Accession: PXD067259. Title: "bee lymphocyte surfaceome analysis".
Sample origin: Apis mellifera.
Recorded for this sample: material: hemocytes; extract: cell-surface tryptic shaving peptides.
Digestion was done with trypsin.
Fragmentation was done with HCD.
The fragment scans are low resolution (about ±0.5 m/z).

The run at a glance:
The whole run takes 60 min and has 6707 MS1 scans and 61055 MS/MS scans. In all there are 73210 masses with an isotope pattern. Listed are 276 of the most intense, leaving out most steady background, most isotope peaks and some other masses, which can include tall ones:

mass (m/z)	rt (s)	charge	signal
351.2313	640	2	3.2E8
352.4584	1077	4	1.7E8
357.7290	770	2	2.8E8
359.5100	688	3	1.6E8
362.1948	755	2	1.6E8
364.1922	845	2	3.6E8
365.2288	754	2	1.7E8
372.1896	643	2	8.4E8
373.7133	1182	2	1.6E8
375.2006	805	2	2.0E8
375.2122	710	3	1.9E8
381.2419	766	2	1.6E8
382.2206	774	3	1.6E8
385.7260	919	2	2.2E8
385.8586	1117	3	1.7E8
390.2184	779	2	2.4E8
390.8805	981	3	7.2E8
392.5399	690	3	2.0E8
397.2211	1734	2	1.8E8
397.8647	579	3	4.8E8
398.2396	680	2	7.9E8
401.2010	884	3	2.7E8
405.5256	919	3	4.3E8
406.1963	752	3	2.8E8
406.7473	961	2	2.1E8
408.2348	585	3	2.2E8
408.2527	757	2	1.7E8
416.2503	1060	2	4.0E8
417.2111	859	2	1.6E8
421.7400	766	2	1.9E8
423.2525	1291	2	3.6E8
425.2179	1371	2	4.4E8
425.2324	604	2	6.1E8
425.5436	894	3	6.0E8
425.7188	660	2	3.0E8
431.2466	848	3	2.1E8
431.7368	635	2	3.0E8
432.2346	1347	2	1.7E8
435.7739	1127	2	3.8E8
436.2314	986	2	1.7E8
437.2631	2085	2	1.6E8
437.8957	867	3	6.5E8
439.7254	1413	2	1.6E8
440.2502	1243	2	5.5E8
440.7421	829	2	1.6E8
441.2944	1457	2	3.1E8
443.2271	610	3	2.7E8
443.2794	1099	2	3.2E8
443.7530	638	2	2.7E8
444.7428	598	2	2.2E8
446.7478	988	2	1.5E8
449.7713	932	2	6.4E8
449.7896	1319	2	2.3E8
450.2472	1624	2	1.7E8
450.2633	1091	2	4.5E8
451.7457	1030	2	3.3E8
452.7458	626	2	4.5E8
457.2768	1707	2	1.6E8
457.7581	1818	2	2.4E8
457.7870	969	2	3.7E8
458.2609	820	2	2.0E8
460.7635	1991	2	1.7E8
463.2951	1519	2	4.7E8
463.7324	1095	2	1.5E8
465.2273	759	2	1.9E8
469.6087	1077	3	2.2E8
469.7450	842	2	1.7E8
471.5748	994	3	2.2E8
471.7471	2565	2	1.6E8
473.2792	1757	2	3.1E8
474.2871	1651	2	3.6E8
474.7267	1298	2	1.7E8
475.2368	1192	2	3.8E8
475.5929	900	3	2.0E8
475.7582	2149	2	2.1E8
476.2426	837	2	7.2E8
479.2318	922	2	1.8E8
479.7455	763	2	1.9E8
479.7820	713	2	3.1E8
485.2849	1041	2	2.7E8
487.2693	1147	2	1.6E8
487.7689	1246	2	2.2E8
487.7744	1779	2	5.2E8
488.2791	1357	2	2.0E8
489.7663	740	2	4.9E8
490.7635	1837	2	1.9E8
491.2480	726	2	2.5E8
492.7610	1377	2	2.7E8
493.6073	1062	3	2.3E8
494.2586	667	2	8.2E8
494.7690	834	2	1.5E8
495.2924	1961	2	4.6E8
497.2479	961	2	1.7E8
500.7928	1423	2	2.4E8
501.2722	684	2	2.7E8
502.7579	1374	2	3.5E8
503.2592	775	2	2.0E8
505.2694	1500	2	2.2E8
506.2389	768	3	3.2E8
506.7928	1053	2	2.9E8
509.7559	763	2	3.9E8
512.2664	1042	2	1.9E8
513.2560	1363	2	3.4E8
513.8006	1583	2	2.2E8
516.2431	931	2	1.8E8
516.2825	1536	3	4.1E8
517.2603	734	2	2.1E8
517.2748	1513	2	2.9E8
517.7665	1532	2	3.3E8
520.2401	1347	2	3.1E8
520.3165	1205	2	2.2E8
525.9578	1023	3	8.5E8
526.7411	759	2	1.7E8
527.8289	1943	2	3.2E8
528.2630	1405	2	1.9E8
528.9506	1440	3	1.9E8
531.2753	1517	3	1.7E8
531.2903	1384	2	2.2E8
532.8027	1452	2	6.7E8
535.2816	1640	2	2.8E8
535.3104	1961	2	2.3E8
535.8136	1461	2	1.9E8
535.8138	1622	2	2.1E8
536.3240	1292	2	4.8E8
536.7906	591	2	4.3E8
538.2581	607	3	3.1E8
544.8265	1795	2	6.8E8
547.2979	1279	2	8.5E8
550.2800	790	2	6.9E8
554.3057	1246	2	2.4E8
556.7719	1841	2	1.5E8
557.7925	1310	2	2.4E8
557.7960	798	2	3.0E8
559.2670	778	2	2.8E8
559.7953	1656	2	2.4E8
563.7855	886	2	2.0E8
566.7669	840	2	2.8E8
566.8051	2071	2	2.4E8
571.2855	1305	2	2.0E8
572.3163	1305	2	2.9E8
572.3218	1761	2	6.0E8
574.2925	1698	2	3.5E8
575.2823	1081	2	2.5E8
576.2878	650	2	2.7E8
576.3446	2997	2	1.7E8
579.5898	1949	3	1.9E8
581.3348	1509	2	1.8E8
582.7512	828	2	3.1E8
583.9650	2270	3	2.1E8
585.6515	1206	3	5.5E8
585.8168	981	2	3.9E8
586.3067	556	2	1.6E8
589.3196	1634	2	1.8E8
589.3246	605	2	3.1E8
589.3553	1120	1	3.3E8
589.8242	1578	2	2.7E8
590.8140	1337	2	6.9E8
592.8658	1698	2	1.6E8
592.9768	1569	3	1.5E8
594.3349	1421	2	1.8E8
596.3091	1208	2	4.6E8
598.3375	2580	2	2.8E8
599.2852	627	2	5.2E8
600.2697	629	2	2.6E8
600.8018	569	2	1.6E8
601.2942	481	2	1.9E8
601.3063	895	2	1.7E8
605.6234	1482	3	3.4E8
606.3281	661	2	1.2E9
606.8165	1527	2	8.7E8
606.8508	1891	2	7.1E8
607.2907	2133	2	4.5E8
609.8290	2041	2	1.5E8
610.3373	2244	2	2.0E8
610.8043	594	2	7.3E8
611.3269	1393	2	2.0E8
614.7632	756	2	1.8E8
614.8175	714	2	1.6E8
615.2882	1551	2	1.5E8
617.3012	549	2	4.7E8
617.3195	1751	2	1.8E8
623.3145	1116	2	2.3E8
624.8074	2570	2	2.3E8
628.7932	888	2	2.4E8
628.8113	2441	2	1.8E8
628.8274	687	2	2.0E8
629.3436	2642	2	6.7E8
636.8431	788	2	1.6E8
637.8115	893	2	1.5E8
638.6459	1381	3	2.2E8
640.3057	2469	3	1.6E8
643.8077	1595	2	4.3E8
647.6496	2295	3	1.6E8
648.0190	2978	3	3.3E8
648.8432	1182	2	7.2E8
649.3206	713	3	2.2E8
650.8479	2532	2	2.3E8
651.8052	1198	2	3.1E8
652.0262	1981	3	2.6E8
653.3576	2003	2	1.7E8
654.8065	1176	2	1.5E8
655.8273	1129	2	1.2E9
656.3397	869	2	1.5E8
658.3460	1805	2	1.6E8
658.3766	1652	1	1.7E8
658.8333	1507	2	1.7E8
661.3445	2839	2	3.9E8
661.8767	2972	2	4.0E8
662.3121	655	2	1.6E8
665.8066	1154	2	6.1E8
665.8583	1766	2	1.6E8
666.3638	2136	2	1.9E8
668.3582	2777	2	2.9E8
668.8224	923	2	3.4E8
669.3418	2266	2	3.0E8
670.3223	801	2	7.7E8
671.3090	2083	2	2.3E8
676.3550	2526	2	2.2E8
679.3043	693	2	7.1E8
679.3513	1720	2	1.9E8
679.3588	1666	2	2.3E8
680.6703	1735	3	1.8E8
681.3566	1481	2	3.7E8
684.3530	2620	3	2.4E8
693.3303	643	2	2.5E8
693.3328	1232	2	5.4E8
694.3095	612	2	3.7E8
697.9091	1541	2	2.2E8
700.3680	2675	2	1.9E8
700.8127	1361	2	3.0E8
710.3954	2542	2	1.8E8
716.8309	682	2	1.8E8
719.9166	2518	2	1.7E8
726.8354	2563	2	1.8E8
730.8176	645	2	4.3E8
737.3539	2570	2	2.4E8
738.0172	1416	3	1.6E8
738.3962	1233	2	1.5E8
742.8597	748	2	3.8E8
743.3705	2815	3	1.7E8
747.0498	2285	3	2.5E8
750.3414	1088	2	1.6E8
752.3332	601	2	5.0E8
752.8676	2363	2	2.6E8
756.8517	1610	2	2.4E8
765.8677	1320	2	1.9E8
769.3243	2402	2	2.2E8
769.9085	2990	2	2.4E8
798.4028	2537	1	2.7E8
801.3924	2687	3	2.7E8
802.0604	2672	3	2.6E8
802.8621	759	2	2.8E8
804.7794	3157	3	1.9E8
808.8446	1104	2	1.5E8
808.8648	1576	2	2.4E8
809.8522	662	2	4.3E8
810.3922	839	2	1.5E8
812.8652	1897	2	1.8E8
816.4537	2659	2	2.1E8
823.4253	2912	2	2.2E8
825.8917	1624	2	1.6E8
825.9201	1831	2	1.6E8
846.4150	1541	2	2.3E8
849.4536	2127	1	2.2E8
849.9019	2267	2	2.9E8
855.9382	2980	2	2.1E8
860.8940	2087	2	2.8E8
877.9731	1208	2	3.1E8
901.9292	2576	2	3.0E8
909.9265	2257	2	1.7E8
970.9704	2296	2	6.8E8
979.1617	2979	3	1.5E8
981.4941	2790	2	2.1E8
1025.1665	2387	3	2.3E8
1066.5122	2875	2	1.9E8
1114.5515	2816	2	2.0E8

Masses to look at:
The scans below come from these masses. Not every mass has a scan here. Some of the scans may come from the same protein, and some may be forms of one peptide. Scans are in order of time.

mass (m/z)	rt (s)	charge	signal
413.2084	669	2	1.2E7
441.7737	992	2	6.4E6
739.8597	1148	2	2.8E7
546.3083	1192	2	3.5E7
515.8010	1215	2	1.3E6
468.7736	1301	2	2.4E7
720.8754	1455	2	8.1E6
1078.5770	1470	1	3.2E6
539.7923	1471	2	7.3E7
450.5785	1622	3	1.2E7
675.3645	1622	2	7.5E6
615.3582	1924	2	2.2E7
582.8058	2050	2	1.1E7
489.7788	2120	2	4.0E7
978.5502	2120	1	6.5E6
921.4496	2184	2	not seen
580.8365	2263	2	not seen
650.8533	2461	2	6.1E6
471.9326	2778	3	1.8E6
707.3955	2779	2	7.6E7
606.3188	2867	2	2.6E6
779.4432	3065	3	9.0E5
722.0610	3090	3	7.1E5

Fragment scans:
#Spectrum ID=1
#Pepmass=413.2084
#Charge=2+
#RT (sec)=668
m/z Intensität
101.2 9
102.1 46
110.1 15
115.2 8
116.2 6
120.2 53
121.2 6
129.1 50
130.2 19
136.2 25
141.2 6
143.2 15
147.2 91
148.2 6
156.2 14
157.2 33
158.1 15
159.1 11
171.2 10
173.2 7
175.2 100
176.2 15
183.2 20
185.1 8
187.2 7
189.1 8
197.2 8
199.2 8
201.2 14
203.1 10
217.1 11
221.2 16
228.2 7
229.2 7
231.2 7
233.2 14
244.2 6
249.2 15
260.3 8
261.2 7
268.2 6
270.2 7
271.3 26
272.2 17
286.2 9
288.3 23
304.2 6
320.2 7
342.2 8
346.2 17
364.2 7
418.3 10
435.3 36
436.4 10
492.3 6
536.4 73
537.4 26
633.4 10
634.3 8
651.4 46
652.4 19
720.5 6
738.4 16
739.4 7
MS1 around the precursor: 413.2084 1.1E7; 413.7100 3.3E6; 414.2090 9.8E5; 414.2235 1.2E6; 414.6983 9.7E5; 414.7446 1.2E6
Fragment assignments:
175.2  y1 +R
288.3  y2 +I
435.3  y3 +F
536.4  y4 +T
651.4  y5 +D
738.4  y6 +S
270.2  y2-H2O
271.3  y2-NH3
418.3  y3-NH3
720.5  y6-H2O
147.2  a2
157.2  b2-H2O or y1-H2O
633.4  y5-H2O or b6-H2O
120.2  F immonium
436.4  y3 iso1
537.4  y4 iso1
652.4  y5 iso1
739.4  y6 iso1
Peptide call: SSDTFIR [99%]

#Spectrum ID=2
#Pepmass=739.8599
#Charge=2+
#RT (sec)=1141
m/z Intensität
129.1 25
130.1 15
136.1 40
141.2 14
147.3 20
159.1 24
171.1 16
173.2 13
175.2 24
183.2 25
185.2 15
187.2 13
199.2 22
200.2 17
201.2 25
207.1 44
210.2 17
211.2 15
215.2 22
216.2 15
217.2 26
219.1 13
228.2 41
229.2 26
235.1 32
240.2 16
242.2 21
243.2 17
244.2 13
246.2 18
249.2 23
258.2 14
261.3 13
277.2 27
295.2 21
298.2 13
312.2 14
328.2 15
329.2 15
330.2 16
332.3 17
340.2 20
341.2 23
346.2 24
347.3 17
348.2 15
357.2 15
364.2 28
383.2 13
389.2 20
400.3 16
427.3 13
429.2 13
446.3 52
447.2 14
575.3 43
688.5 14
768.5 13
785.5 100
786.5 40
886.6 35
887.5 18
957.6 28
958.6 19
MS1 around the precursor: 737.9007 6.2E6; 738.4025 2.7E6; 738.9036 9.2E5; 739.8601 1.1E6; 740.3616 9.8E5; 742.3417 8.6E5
Fragment assignments:
147.3  y1 +K
332.3  y3 +NA
389.2  y4 +G
446.3  y5 +G
575.3  y6 +E
688.5  y7 +L
785.5  y8 +P
886.6  y9 +T
957.6  y10 +A
159.1  b2 +GT
246.2  b3 +S
129.1  y1-H2O
201.2  y2-NH3
768.5  y8-NH3
141.2  b2-H2O
228.2  b3-H2O
447.2  y5 iso1
786.5  y8 iso1
887.5  y9 iso1
958.6  y10 iso1
Peptide call: GTSFEATPLEGGNAK [99%]

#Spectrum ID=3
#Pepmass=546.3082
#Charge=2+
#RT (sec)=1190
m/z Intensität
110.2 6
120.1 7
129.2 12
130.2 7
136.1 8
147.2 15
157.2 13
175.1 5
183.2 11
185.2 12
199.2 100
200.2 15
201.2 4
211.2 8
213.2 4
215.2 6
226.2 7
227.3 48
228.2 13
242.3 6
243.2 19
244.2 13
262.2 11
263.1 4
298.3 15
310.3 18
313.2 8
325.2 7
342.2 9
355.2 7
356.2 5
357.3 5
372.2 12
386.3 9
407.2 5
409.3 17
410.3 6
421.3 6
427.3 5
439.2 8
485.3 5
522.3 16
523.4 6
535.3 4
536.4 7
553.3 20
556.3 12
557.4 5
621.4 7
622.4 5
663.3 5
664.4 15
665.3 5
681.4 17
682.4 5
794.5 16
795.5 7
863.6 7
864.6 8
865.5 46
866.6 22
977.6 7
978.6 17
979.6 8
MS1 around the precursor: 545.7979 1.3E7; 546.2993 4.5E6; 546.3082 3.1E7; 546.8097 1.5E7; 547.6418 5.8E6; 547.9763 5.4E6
Fragment assignments:
147.2  y1 +K
310.3  y2 +Y
439.2  y3 +E
553.3  y4 +N
681.4  y5 +Q
794.5  y6 +I
865.5  y7 +A
978.6  y8 +L
227.3  b2 +IL
298.3  b3 +A
129.2  y1-H2O
421.3  y3-H2O
535.3  y4-H2O
536.4  y4-NH3
663.3  y5-H2O
664.4  y5-NH3
522.3  b5-NH3
199.2  a2
136.1  Y immonium
523.4  b5-NH3 iso1
665.3  y5-NH3 iso1
682.4  y5 iso1
795.5  y6 iso1
866.6  y7 iso1
979.6  y8 iso1
Peptide call: ILAIQNEYK [99%]

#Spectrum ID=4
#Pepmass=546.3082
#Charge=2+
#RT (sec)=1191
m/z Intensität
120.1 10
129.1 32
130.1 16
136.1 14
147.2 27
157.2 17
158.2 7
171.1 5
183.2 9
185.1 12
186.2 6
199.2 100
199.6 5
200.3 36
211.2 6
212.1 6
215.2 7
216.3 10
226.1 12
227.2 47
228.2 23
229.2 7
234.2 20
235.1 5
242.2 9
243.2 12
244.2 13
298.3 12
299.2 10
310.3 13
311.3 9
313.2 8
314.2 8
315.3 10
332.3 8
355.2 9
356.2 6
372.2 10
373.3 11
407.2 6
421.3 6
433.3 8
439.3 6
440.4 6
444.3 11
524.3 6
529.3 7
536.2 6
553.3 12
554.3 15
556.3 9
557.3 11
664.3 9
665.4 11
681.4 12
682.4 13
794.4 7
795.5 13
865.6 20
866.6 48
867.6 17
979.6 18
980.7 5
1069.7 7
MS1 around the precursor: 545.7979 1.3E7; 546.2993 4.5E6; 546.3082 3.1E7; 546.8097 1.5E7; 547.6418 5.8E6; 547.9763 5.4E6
Same precursor as scan 3 and at about the same time. Shared peaks include scan 3's b3, y1, y2, y3, y4, y5, y6 and y7.
Fragment assignments:
147.2  y1 +K
310.3  y2 +Y
439.3  y3 +E
553.3  y4 +N
681.4  y5 +Q
794.4  y6 +I
865.6  y7 +A
433.3  y7^2
227.2  b2 +IL
298.3  b3 +A
129.1  y1-H2O
421.3  y3-H2O
199.2  a2
136.1  Y immonium
Peptide call: ILAIQNEYK [99%]

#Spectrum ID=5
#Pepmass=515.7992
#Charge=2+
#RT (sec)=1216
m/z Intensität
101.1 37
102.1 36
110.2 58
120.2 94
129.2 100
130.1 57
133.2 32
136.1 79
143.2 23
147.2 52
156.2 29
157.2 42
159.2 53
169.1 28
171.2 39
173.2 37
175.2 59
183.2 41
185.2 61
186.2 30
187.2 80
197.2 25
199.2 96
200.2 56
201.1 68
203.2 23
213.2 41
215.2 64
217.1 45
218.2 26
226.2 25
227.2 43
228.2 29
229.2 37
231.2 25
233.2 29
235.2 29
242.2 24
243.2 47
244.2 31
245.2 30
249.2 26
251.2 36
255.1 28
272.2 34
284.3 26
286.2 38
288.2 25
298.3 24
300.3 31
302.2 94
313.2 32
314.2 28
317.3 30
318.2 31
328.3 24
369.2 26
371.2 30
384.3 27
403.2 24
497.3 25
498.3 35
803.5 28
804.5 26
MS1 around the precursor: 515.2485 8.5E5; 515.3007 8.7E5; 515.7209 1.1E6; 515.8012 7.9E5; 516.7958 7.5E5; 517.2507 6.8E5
Fragment assignments:
175.2  y1 +R
288.2  y2 +L
403.2  y3 +D
243.2  b2 +IE
371.2  b3 +K
157.2  y1-H2O
215.2  a2
Peptide call: IEKTVGDLR [50%]

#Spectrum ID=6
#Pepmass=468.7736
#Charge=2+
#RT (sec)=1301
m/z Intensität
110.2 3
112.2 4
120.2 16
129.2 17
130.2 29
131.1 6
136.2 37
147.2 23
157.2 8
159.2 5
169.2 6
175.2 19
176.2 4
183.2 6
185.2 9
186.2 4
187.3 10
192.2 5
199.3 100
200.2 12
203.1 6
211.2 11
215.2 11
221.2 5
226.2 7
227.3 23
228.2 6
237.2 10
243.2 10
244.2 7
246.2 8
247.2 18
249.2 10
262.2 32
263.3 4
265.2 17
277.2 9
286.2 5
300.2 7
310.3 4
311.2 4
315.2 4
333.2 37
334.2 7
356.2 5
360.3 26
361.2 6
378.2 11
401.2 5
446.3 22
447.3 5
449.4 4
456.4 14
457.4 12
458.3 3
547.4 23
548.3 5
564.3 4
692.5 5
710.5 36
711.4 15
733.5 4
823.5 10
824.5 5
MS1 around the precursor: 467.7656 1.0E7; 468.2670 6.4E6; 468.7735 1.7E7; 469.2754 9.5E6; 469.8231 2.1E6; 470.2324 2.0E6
Fragment assignments:
147.2  y1 +K
262.2  y2 +D
333.2  y3 +A
446.3  y4 +L
547.4  y5 +T
710.5  y6 +Y
823.5  y7 +L
227.3  b2 +LL
129.2  y1-H2O
130.2  y1-NH3
315.2  y3-H2O
692.5  y6-H2O
199.3  a2
136.2  Y immonium
447.3  y4 iso1
548.3  y5 iso1
711.4  y6 iso1
824.5  y7 iso1
Peptide call: LLYTLADK [99%]

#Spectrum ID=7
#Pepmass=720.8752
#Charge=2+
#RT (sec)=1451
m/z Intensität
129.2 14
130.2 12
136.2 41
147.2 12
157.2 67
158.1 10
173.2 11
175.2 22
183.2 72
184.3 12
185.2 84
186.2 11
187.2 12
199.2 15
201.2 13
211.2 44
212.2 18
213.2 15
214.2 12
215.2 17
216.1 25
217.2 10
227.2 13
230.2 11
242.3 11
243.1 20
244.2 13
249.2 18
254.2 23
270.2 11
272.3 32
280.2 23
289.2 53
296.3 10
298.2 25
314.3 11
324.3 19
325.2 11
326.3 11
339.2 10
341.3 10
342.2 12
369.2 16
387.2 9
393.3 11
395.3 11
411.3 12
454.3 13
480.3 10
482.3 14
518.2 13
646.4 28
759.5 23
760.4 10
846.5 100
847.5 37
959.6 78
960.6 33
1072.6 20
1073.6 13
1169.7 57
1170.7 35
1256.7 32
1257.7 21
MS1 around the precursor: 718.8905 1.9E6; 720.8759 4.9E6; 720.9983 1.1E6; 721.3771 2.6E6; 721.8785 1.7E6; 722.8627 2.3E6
Fragment assignments:
175.2  y1 +R
289.2  y2 +N
518.2  y4 +ND
646.4  y5 +Q
759.5  y6 +L
846.5  y7 +S
959.6  y8 +I
480.3  y8^2
1072.6  y9 +I
1169.7  y10 +P
1256.7  y11 +S
185.2  b2 +SP
272.3  b3 +S
369.2  b4 +P
482.3  b5 +I
387.2  y3-NH3
254.2  b3-H2O
157.2  a2
341.3  a4
454.3  a5
760.4  y6 iso1
847.5  y7 iso1
960.6  y8 iso1
1073.6  y9 iso1
1170.7  y10 iso1
1257.7  y11 iso1
Peptide call: SPSPIISLQNDNR [99%]

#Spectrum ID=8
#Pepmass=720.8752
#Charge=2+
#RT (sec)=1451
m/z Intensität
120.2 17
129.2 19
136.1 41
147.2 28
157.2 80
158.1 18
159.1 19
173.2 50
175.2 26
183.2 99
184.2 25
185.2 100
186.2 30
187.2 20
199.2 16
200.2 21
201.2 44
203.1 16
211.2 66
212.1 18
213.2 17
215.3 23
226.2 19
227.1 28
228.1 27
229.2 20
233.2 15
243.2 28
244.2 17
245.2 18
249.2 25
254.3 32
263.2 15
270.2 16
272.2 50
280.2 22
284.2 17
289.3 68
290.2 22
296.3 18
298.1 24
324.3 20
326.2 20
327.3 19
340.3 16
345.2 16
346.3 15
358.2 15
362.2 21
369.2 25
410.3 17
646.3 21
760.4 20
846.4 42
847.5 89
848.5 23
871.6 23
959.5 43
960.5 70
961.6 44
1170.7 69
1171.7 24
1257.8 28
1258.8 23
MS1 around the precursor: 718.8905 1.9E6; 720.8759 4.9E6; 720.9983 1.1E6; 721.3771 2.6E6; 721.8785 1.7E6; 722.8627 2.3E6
The same precursor as scan 7 and at about the same time. Recurring here: scan 7's b2, b3, b4, y1, y2, y5, y7 and y8.
Fragment assignments:
175.2  y1 +R
289.3  y2 +N
646.3  y5 +QND
846.4  y7 +SL
959.5  y8 +I
185.2  b2 +SP
272.2  b3 +S
369.2  b4 +P
254.3  b3-H2O
157.2  a2
Peptide call: SPSPIISLQNDNR [99%]

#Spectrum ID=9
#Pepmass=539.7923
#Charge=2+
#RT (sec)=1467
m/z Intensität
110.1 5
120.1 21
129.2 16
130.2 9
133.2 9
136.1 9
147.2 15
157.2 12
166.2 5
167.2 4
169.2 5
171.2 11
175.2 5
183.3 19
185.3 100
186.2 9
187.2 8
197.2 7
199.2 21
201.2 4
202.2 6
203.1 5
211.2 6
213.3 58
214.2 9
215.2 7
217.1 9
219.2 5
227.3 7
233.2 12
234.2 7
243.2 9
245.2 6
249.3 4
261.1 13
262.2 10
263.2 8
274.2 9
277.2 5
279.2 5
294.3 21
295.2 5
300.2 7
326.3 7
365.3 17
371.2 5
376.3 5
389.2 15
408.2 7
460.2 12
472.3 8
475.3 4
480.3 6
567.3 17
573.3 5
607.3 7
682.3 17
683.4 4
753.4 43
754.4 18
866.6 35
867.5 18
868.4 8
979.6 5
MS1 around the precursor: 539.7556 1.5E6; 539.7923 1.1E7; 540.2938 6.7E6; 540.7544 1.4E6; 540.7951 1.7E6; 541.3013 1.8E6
Fragment assignments:
147.2  y1 +K
294.3  y2 +F
365.3  y3 +A
480.3  y4 +D
567.3  y5 +S
682.3  y6 +D
753.4  y7 +A
866.6  y8 +I
979.6  y9 +L
213.3  b2 +VL
326.3  b3 +I
129.2  y1-H2O
277.2  y2-NH3
185.3  a2
120.1  F immonium
683.4  y6 iso1
754.4  y7 iso1
867.5  y8 iso1
Peptide call: VLIADSDAFK [99%]

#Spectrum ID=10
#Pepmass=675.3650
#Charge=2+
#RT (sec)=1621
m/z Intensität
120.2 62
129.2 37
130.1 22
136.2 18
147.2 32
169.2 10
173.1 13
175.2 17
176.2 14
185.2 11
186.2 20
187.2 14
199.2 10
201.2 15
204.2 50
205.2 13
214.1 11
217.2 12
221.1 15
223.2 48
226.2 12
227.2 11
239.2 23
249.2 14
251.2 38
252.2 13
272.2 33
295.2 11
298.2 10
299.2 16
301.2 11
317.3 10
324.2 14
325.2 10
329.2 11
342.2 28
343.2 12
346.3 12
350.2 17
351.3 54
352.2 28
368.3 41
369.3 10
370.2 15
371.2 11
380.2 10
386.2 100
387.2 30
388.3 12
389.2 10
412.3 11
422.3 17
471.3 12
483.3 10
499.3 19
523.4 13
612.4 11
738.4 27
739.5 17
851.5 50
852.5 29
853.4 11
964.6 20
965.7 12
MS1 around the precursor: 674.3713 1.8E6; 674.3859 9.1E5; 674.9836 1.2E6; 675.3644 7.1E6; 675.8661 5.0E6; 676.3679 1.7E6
Fragment assignments:
147.2  y1 +K
204.2  y2 +G
351.3  y3 +F
422.3  y4 +A
523.4  y5 +T
738.4  y8 +SGA
851.5  y9 +L
964.6  y10 +I
249.2  b2 +FT
386.2  b3 +H
499.3  b4 +I
612.4  b5 +L
129.2  y1-H2O
186.2  y2-H2O
368.3  b3-H2O
221.1  a2
471.3  a4
369.3  b3-H2O iso1
387.2  b3 iso1
852.5  y9 iso1
965.7  y10 iso1
Peptide call: FTHILSGATAFGK [99%]

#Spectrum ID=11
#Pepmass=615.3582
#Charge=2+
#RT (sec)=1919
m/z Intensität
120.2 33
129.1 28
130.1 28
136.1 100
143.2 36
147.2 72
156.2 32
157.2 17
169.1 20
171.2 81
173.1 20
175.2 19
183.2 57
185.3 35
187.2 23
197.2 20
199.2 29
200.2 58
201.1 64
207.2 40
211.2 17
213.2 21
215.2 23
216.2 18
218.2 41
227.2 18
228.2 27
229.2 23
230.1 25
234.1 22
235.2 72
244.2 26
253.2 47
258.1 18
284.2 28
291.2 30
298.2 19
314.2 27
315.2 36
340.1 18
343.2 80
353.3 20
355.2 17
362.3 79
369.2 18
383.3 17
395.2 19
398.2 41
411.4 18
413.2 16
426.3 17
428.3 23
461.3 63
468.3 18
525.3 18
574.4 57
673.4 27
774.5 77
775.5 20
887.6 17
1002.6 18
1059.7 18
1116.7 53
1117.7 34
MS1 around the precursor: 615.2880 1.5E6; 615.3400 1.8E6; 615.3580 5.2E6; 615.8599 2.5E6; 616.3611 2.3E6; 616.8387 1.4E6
Fragment assignments:
147.2  y1 +K
234.1  y2 +S
291.2  y3 +G
362.3  y4 +A
461.3  y5 +V
574.4  y6 +L
673.4  y7 +V
774.5  y8 +T
887.6  y9 +I
1002.6  y10 +D
1059.7  y11 +G
1116.7  y12 +G
171.2  b2 +IG
228.2  b3 +G
343.2  b4 +D
129.1  y1-H2O
143.2  a2
200.2  a3
315.2  a4
428.3  a5
775.5  y8 iso1
1117.7  y12 iso1
Peptide call: IGGDITVLVAGSK [99%]

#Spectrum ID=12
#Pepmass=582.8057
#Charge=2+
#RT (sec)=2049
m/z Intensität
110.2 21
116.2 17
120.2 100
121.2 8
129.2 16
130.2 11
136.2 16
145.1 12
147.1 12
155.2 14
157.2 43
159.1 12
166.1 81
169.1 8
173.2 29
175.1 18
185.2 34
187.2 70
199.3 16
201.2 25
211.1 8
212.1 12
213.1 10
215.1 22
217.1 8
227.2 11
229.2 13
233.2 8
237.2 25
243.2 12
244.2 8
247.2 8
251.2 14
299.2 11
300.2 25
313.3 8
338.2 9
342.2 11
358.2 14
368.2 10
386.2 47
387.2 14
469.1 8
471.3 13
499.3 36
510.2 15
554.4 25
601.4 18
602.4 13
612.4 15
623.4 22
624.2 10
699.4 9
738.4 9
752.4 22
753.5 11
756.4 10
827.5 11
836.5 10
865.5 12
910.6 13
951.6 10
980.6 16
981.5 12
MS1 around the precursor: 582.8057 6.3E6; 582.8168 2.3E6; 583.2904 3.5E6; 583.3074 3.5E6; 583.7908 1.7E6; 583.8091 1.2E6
Compared with scan 10, the neutral mass is about 185.12 Da lighter. Shared peaks include scan 10's b3, b4 and b5. Shifted by that mass: scan 10's y3 to 166.1 (y1 here), y4 to 237.2 (y2 here), y5 to 338.2 (y3 here).
Fragment assignments:
166.1  y1 +F
237.2  y2 +A
338.2  y3 +T
386.2  b3 +FTH
499.3  b4 +I
612.4  b5 +L
699.4  b6 +S
756.4  b7 +G
827.5  b8 +A
368.2  b3-H2O
738.4  b7-H2O
910.6  b9-H2O
358.2  a3
471.3  a4
110.2  H immonium
387.2  b3 iso1
Peptide call: FTHILSGATAF [99%]

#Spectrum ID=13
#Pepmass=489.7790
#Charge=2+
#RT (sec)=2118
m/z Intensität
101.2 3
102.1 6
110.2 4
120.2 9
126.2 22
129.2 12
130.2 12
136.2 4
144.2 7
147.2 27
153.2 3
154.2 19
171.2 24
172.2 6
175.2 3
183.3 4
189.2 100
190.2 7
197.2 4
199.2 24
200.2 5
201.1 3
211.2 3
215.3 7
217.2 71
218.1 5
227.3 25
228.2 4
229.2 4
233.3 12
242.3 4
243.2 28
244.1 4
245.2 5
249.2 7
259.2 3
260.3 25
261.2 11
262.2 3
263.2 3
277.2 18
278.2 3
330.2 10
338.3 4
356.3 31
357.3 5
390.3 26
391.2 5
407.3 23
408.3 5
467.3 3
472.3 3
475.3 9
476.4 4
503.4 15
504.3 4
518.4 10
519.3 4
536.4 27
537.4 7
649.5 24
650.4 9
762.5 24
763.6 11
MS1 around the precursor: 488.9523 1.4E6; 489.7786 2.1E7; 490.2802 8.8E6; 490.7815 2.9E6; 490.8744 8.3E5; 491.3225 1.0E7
Fragment assignments:
147.2  y1 +K
260.3  y2 +I
407.3  y3 +F
536.4  y4 +E
649.5  y5 +I
762.5  y6 +L
217.2  b2 +SE
330.2  b3 +L
129.2  y1-H2O
130.2  y1-NH3
242.3  y2-H2O
243.2  y2-NH3
390.3  y3-NH3
518.4  y4-H2O
199.2  b2-H2O
189.2  a2
120.2  F immonium
391.2  y3-NH3 iso1
408.3  y3 iso1
537.4  y4 iso1
650.4  y5 iso1
763.6  y6 iso1
Peptide call: SELIEFIK [99%]

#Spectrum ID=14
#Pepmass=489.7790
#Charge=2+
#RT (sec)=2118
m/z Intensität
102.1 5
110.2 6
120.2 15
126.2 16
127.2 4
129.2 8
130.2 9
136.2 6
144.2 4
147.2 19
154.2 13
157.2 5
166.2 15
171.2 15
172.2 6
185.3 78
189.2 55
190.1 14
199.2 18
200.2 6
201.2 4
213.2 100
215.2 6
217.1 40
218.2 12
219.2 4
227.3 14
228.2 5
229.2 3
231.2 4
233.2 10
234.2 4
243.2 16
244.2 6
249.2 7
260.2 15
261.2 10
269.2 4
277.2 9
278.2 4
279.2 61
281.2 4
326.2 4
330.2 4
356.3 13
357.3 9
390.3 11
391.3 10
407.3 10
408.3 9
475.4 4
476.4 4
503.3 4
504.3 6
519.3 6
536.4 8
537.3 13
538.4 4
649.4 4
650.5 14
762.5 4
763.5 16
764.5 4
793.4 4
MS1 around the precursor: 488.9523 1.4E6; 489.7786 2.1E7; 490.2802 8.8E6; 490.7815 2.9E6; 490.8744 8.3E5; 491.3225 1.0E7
The same precursor as scan 13 and at about the same time. Shared peaks include scan 13's b2, b3, y1, y2, y3, y4, y5 and y6.
Fragment assignments:
147.2  y1 +K
260.2  y2 +I
407.3  y3 +F
536.4  y4 +E
649.4  y5 +I
762.5  y6 +L
217.1  b2 +SE
330.2  b3 +L
129.2  y1-H2O
130.2  y1-NH3
243.2  y2-NH3
390.3  y3-NH3
519.3  y4-NH3
199.2  b2-H2O
189.2  a2
120.2  F immonium
Peptide call: SELIEFIK [99%]

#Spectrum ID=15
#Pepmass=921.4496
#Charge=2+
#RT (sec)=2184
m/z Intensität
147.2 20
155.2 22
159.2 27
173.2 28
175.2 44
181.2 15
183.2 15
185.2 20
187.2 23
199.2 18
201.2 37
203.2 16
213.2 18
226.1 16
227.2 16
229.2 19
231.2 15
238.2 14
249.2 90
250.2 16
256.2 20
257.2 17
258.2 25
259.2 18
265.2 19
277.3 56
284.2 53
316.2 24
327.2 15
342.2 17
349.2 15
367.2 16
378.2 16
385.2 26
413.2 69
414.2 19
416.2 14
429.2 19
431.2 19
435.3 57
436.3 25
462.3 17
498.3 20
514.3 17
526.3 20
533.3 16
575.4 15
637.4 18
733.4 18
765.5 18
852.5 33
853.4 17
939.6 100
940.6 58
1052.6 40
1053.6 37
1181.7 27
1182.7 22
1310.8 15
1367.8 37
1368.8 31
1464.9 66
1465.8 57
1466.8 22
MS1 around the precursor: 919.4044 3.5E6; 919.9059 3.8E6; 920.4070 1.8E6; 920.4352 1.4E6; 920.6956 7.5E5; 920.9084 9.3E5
Fragment assignments:
175.2  y1 +R
435.3  y3 +FL
637.4  y5 +SD
765.5  y6 +Q
852.5  y7 +S
939.6  y8 +S
1052.6  y9 +I
1181.7  y10 +E
1310.8  y11 +E
1367.8  y12 +G
1464.9  y13 +P
277.3  b2 +IY
378.2  b3 +T
533.3  y4-NH3
514.3  b5-H2O
249.2  a2
853.4  y7 iso1
940.6  y8 iso1
1182.7  y10 iso1
1368.8  y12 iso1
1465.8  y13 iso1
Peptide call: IYTPGEEISSQSDFLR [99%]

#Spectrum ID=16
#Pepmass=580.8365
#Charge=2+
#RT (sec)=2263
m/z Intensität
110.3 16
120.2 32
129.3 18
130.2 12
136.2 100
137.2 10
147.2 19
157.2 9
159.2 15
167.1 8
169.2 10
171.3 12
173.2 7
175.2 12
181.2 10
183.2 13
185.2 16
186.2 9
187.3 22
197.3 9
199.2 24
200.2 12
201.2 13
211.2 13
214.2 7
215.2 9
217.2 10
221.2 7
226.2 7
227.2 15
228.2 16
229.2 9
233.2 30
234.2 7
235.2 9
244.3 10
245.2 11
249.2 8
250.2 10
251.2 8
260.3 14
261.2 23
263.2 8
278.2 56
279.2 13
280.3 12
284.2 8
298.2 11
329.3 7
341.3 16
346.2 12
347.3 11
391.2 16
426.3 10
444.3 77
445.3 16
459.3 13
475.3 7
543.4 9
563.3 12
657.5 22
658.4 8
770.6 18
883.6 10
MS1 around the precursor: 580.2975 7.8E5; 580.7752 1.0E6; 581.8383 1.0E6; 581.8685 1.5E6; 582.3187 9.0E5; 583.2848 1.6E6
Fragment assignments:
147.2  y1 +K
260.3  y2 +L
347.3  y3 +S
444.3  y4 +P
543.4  y5 +V
657.5  y6 +N
770.6  y7 +I
883.6  y8 +L
278.2  b2 +YN
391.2  b3 +L
426.3  y4-H2O
261.2  b2-NH3
250.2  a2
445.3  y4 iso1
658.4  y6 iso1
Peptide call: YNLINVPSLK [99%]

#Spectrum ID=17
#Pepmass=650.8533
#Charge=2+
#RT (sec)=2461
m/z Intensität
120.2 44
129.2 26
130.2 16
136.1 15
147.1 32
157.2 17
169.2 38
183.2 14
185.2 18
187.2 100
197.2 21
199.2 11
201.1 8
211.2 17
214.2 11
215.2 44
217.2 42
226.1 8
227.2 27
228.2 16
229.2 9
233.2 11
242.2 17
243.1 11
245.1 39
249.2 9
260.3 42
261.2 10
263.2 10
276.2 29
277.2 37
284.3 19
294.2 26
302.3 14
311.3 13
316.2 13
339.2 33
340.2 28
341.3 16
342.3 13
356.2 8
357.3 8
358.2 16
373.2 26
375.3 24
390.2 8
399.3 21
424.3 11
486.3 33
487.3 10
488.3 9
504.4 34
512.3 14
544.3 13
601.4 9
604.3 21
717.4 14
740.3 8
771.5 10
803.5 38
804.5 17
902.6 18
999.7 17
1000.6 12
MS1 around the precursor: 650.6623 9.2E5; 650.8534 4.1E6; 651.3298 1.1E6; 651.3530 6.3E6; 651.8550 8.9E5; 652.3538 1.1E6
Fragment assignments:
147.1  y1 +K
260.3  y2 +I
375.3  y3 +D
601.4  y5 +II
803.5  y7 +SD
902.6  y8 +V
999.7  y9 +P
215.2  b2 +DV
302.3  b3 +S
399.3  b4 +P
129.2  y1-H2O
242.2  y2-H2O
358.2  y3-NH3
197.2  b2-H2O
284.3  b3-H2O
187.2  a2
804.5  y7 iso1
1000.6  y9 iso1
Peptide call: DVSPVSDIIDIK [99%]

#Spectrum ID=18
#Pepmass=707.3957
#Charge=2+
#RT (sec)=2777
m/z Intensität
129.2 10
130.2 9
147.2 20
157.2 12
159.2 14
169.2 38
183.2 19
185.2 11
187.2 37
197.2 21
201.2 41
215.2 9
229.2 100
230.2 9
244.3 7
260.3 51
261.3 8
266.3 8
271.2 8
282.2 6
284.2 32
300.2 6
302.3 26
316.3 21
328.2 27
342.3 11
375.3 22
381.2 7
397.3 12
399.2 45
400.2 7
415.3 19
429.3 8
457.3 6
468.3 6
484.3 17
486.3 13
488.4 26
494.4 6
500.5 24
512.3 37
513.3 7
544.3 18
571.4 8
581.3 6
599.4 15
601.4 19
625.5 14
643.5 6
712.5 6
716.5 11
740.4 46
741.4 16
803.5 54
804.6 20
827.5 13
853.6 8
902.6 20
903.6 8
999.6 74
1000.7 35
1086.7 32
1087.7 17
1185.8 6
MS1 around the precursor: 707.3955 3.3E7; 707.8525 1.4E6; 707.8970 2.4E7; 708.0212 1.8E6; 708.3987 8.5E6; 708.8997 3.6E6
Relative to scan 17, this peptide measures about 113.08 Da heavier. The peaks in common include that scan's y1, y2, y3, y5, y7, y8 and y9. Moved by the same mass: scan 17's b2 to 328.2 (b3 here), b3 to 415.3 (b4 here), b4 to 512.3 (b5 here).
Fragment assignments:
147.2  y1 +K
260.3  y2 +I
375.3  y3 +D
488.4  y4 +I
601.4  y5 +I
716.5  y6 +D
803.5  y7 +S
902.6  y8 +V
999.6  y9 +P
500.5  y9^2
1086.7  y10 +S
1185.8  y11 +V
229.2  b2 +LD
328.2  b3 +V
415.3  b4 +S
512.3  b5 +P
129.2  y1-H2O
397.3  b4-H2O
494.4  b5-H2O
201.2  a2
300.2  a3
484.3  a5
513.3  b5 iso1
804.6  y7 iso1
903.6  y8 iso1
1000.7  y9 iso1
1087.7  y10 iso1
Peptide call: LDVSPVSDIIDIK [99%]

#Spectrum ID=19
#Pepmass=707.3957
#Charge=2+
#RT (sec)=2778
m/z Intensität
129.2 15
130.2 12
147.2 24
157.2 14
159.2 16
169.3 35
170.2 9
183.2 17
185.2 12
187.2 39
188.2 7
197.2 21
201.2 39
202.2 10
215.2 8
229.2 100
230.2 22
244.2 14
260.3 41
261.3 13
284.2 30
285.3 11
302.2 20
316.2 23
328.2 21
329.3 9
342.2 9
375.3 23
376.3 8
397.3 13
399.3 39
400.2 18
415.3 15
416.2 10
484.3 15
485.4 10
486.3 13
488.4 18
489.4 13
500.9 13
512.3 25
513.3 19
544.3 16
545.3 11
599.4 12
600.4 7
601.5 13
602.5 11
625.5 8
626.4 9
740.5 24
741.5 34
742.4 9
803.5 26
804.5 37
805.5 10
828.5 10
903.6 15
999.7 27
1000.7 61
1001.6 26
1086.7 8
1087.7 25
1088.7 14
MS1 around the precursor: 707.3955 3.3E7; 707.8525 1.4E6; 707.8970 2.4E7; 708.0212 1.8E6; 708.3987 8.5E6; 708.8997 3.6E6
The same precursor as scan 18 and at about the same time. The peaks in common include scan 18's y1, y2, y3, y4, y5, y7, y9 and y10.
Fragment assignments:
147.2  y1 +K
260.3  y2 +I
375.3  y3 +D
488.4  y4 +I
601.5  y5 +I
803.5  y7 +SD
999.7  y9 +PV
1086.7  y10 +S
229.2  b2 +LD
328.2  b3 +V
415.3  b4 +S
512.3  b5 +P
129.2  y1-H2O
397.3  b4-H2O
201.2  a2
484.3  a5
376.3  y3 iso1
Peptide call: LDVSPVSDIIDIK [99%]

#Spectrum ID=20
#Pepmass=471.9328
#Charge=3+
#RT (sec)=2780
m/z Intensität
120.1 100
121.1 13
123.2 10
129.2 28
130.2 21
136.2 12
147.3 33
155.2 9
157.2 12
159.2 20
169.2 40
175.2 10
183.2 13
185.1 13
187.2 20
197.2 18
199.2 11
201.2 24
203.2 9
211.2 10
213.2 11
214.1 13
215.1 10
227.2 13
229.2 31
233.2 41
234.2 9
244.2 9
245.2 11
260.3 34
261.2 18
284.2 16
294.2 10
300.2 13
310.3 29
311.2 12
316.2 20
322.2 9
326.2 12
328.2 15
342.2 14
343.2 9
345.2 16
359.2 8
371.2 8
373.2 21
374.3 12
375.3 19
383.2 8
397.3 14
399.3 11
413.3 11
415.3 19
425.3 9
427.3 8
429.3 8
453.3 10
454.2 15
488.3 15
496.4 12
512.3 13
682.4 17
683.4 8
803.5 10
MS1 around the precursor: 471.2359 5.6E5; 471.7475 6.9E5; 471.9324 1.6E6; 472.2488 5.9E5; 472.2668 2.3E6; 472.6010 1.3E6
The same neutral mass as scan 18, at another charge and at about the same time. Recurring here: that scan's b3, b4, b5, y1, y2, y3, y4 and y7.
Fragment assignments:
147.3  y1 +K
260.3  y2 +I
375.3  y3 +D
488.3  y4 +I
803.5  y7 +SDI
229.2  b2 +LD
328.2  b3 +V
415.3  b4 +S
512.3  b5 +P
129.2  y1-H2O
310.3  b3-H2O
397.3  b4-H2O
201.2  a2
300.2  a3
Peptide call: LDVSPVSDIIDIK [99%]

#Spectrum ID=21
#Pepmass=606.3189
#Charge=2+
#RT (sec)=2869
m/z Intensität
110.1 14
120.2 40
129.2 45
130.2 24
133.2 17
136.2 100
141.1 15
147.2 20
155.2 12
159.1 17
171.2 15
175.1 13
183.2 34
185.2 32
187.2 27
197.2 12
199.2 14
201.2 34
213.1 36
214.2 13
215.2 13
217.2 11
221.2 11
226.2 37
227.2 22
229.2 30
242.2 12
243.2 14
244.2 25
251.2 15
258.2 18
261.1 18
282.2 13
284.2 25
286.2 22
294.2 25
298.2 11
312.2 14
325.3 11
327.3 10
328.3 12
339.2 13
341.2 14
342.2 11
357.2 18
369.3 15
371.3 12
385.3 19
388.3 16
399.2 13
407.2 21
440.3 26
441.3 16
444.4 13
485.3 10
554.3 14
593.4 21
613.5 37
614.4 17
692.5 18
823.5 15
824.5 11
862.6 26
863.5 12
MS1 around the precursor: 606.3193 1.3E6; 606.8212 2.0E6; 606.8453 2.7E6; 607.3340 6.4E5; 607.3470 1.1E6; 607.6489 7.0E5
Fragment assignments:
147.2  y1 +K
294.2  y2 +F
593.4  y5 +ADL
692.5  y6 +V
862.6  y8 +GL
187.2  b2 +AD
407.2  b4 +YG
129.2  y1-H2O
159.1  a2
120.2  F immonium
136.2  Y immonium
863.5  y8 iso1
Peptide call: ADYGLVADLFK [99%]

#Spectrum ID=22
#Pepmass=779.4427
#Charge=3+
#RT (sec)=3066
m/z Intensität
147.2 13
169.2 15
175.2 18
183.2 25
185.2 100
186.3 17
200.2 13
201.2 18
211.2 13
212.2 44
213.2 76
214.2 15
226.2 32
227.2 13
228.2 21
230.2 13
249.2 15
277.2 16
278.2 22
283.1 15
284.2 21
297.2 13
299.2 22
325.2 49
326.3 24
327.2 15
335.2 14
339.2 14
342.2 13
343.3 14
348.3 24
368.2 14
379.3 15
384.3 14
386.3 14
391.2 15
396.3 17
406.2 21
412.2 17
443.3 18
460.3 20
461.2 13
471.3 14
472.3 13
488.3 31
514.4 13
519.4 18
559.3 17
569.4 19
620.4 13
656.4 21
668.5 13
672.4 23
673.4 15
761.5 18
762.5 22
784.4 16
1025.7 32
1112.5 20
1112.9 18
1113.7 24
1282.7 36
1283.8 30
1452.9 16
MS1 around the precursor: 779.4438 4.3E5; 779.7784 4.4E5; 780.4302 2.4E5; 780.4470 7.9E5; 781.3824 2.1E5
Fragment assignments:
147.2  y1 +K
278.2  y2 +M
335.2  y3 +G
406.2  y4 +A
519.4  y5 +L
656.4  y6 +H
784.4  y7 +Q
1025.7  y10 +GAI
1282.7  y13 +GIS
1452.9  y15 +AV
213.2  b2 +IV
284.2  b3 +A
185.2  a2
1112.5  y11 or y22^2
1283.8  y13 iso1
Peptide call: IVAPNLYIAVGISGAIQHLAGMK [99%]

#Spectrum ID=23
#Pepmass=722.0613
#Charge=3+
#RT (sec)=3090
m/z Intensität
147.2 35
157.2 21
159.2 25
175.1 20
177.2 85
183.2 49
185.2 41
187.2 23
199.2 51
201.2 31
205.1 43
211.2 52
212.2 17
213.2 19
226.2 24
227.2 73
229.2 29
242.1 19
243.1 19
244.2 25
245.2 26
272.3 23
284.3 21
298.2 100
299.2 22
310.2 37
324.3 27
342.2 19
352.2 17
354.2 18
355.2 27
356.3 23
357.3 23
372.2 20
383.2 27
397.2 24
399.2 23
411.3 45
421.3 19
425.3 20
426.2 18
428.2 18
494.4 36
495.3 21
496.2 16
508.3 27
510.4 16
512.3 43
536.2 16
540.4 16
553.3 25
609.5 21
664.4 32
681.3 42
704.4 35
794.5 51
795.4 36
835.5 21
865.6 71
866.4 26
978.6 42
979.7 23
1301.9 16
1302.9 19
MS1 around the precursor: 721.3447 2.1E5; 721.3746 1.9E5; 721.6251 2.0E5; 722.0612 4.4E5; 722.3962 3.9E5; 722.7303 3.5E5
Compared with scan 3, the neutral mass is about 1072.56 Da heavier. The peaks in common include that scan's y1, y2, y4, y5, y6, y7 and y8.
Fragment assignments:
147.2  y1 +K
310.2  y2 +Y
553.3  y4 +NE
681.3  y5 +Q
794.5  y6 +I
865.6  y7 +A
978.6  y8 +L
1301.9  y11 +PLI
205.1  b2 +GF
352.2  b3 +F
536.2  y4-NH3
664.4  y5-NH3
187.2  b2-H2O
177.2  a2
324.3  a3
421.3  a4 or y3-H2O
866.4  y7 iso1
979.7  y8 iso1
Peptide call: GFFPEALTPLILAIQNEYK [99%]

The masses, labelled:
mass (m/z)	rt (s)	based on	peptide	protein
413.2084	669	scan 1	SSDTFIR	Electron transfer flavoprotein subunit alpha (A0A7M7RA70)
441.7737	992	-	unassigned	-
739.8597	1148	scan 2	GTSFEATPLEGGNAK	Electron transfer flavoprotein subunit alpha (A0A7M7RA70)
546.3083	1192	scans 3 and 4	ILAIQNEYK	Electron transfer flavoprotein subunit alpha (A0A7M7RA70)
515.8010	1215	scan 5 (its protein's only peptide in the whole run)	IEKTVGDLR (uncertain)	Netrin receptor UNC5 (A0A7M7R4K7), if the peptide is right (rests on one peptide)
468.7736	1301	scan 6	LLYTLADK	Electron transfer flavoprotein subunit alpha (A0A7M7RA70)
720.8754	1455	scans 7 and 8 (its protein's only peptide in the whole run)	SPSPIISLQNDNR	Late endosomal/lysosomal adaptor and MAPK and MTOR activator 5 (A0A7M7GDI4) (rests on one peptide)
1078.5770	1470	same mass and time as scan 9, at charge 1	VLIADSDAFK	Electron transfer flavoprotein subunit alpha (A0A7M7RA70)
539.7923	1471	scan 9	VLIADSDAFK	Electron transfer flavoprotein subunit alpha (A0A7M7RA70)
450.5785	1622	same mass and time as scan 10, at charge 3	FTHILSGATAFGK	Electron transfer flavoprotein subunit alpha (A0A7M7RA70)
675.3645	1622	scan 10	FTHILSGATAFGK	Electron transfer flavoprotein subunit alpha (A0A7M7RA70)
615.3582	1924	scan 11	IGGDITVLVAGSK	Electron transfer flavoprotein subunit alpha (A0A7M7RA70)
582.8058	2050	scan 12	FTHILSGATAF	Electron transfer flavoprotein subunit alpha (A0A7M7RA70)
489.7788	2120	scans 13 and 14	SELIEFIK	Electron transfer flavoprotein subunit alpha (A0A7M7RA70)
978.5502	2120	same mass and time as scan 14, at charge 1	SELIEFIK	Electron transfer flavoprotein subunit alpha (A0A7M7RA70)
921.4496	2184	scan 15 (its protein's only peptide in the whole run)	IYTPGEEISSQSDFLR	nicotinamidase (A0A7M7GWF8) (rests on one peptide)
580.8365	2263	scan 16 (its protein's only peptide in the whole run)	YNLINVPSLK	Glutamyl-tRNA(Gln) amidotransferase subunit B, mitochondrial (A0A7M7MKM4) (rests on one peptide)
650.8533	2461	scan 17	DVSPVSDIIDIK	Electron transfer flavoprotein subunit alpha (A0A7M7RA70)
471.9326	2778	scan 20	LDVSPVSDIIDIK	Electron transfer flavoprotein subunit alpha (A0A7M7RA70)
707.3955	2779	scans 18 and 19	LDVSPVSDIIDIK	Electron transfer flavoprotein subunit alpha (A0A7M7RA70)
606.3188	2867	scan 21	ADYGLVADLFK	Electron transfer flavoprotein subunit alpha (A0A7M7RA70)
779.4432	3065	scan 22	IVAPNLYIAVGISGAIQHLAGMK	Electron transfer flavoprotein subunit alpha (A0A7M7RA70)
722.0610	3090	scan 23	GFFPEALTPLILAIQNEYK	Electron transfer flavoprotein subunit alpha (A0A7M7RA70)

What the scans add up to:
- Scans 1, 2, 3, 4, 6, 9, 10, 11, 12, 13, 14, 17, 18, 19, 20, 21, 22 and 23: 14 peptides of Electron transfer flavoprotein subunit alpha (551710, A0A7M7RA70). These scans cover residues 49-61, 78-119, 129-148, 172-186, 197-204, 236-243, 272-294 and 314-324 of its 333 residues.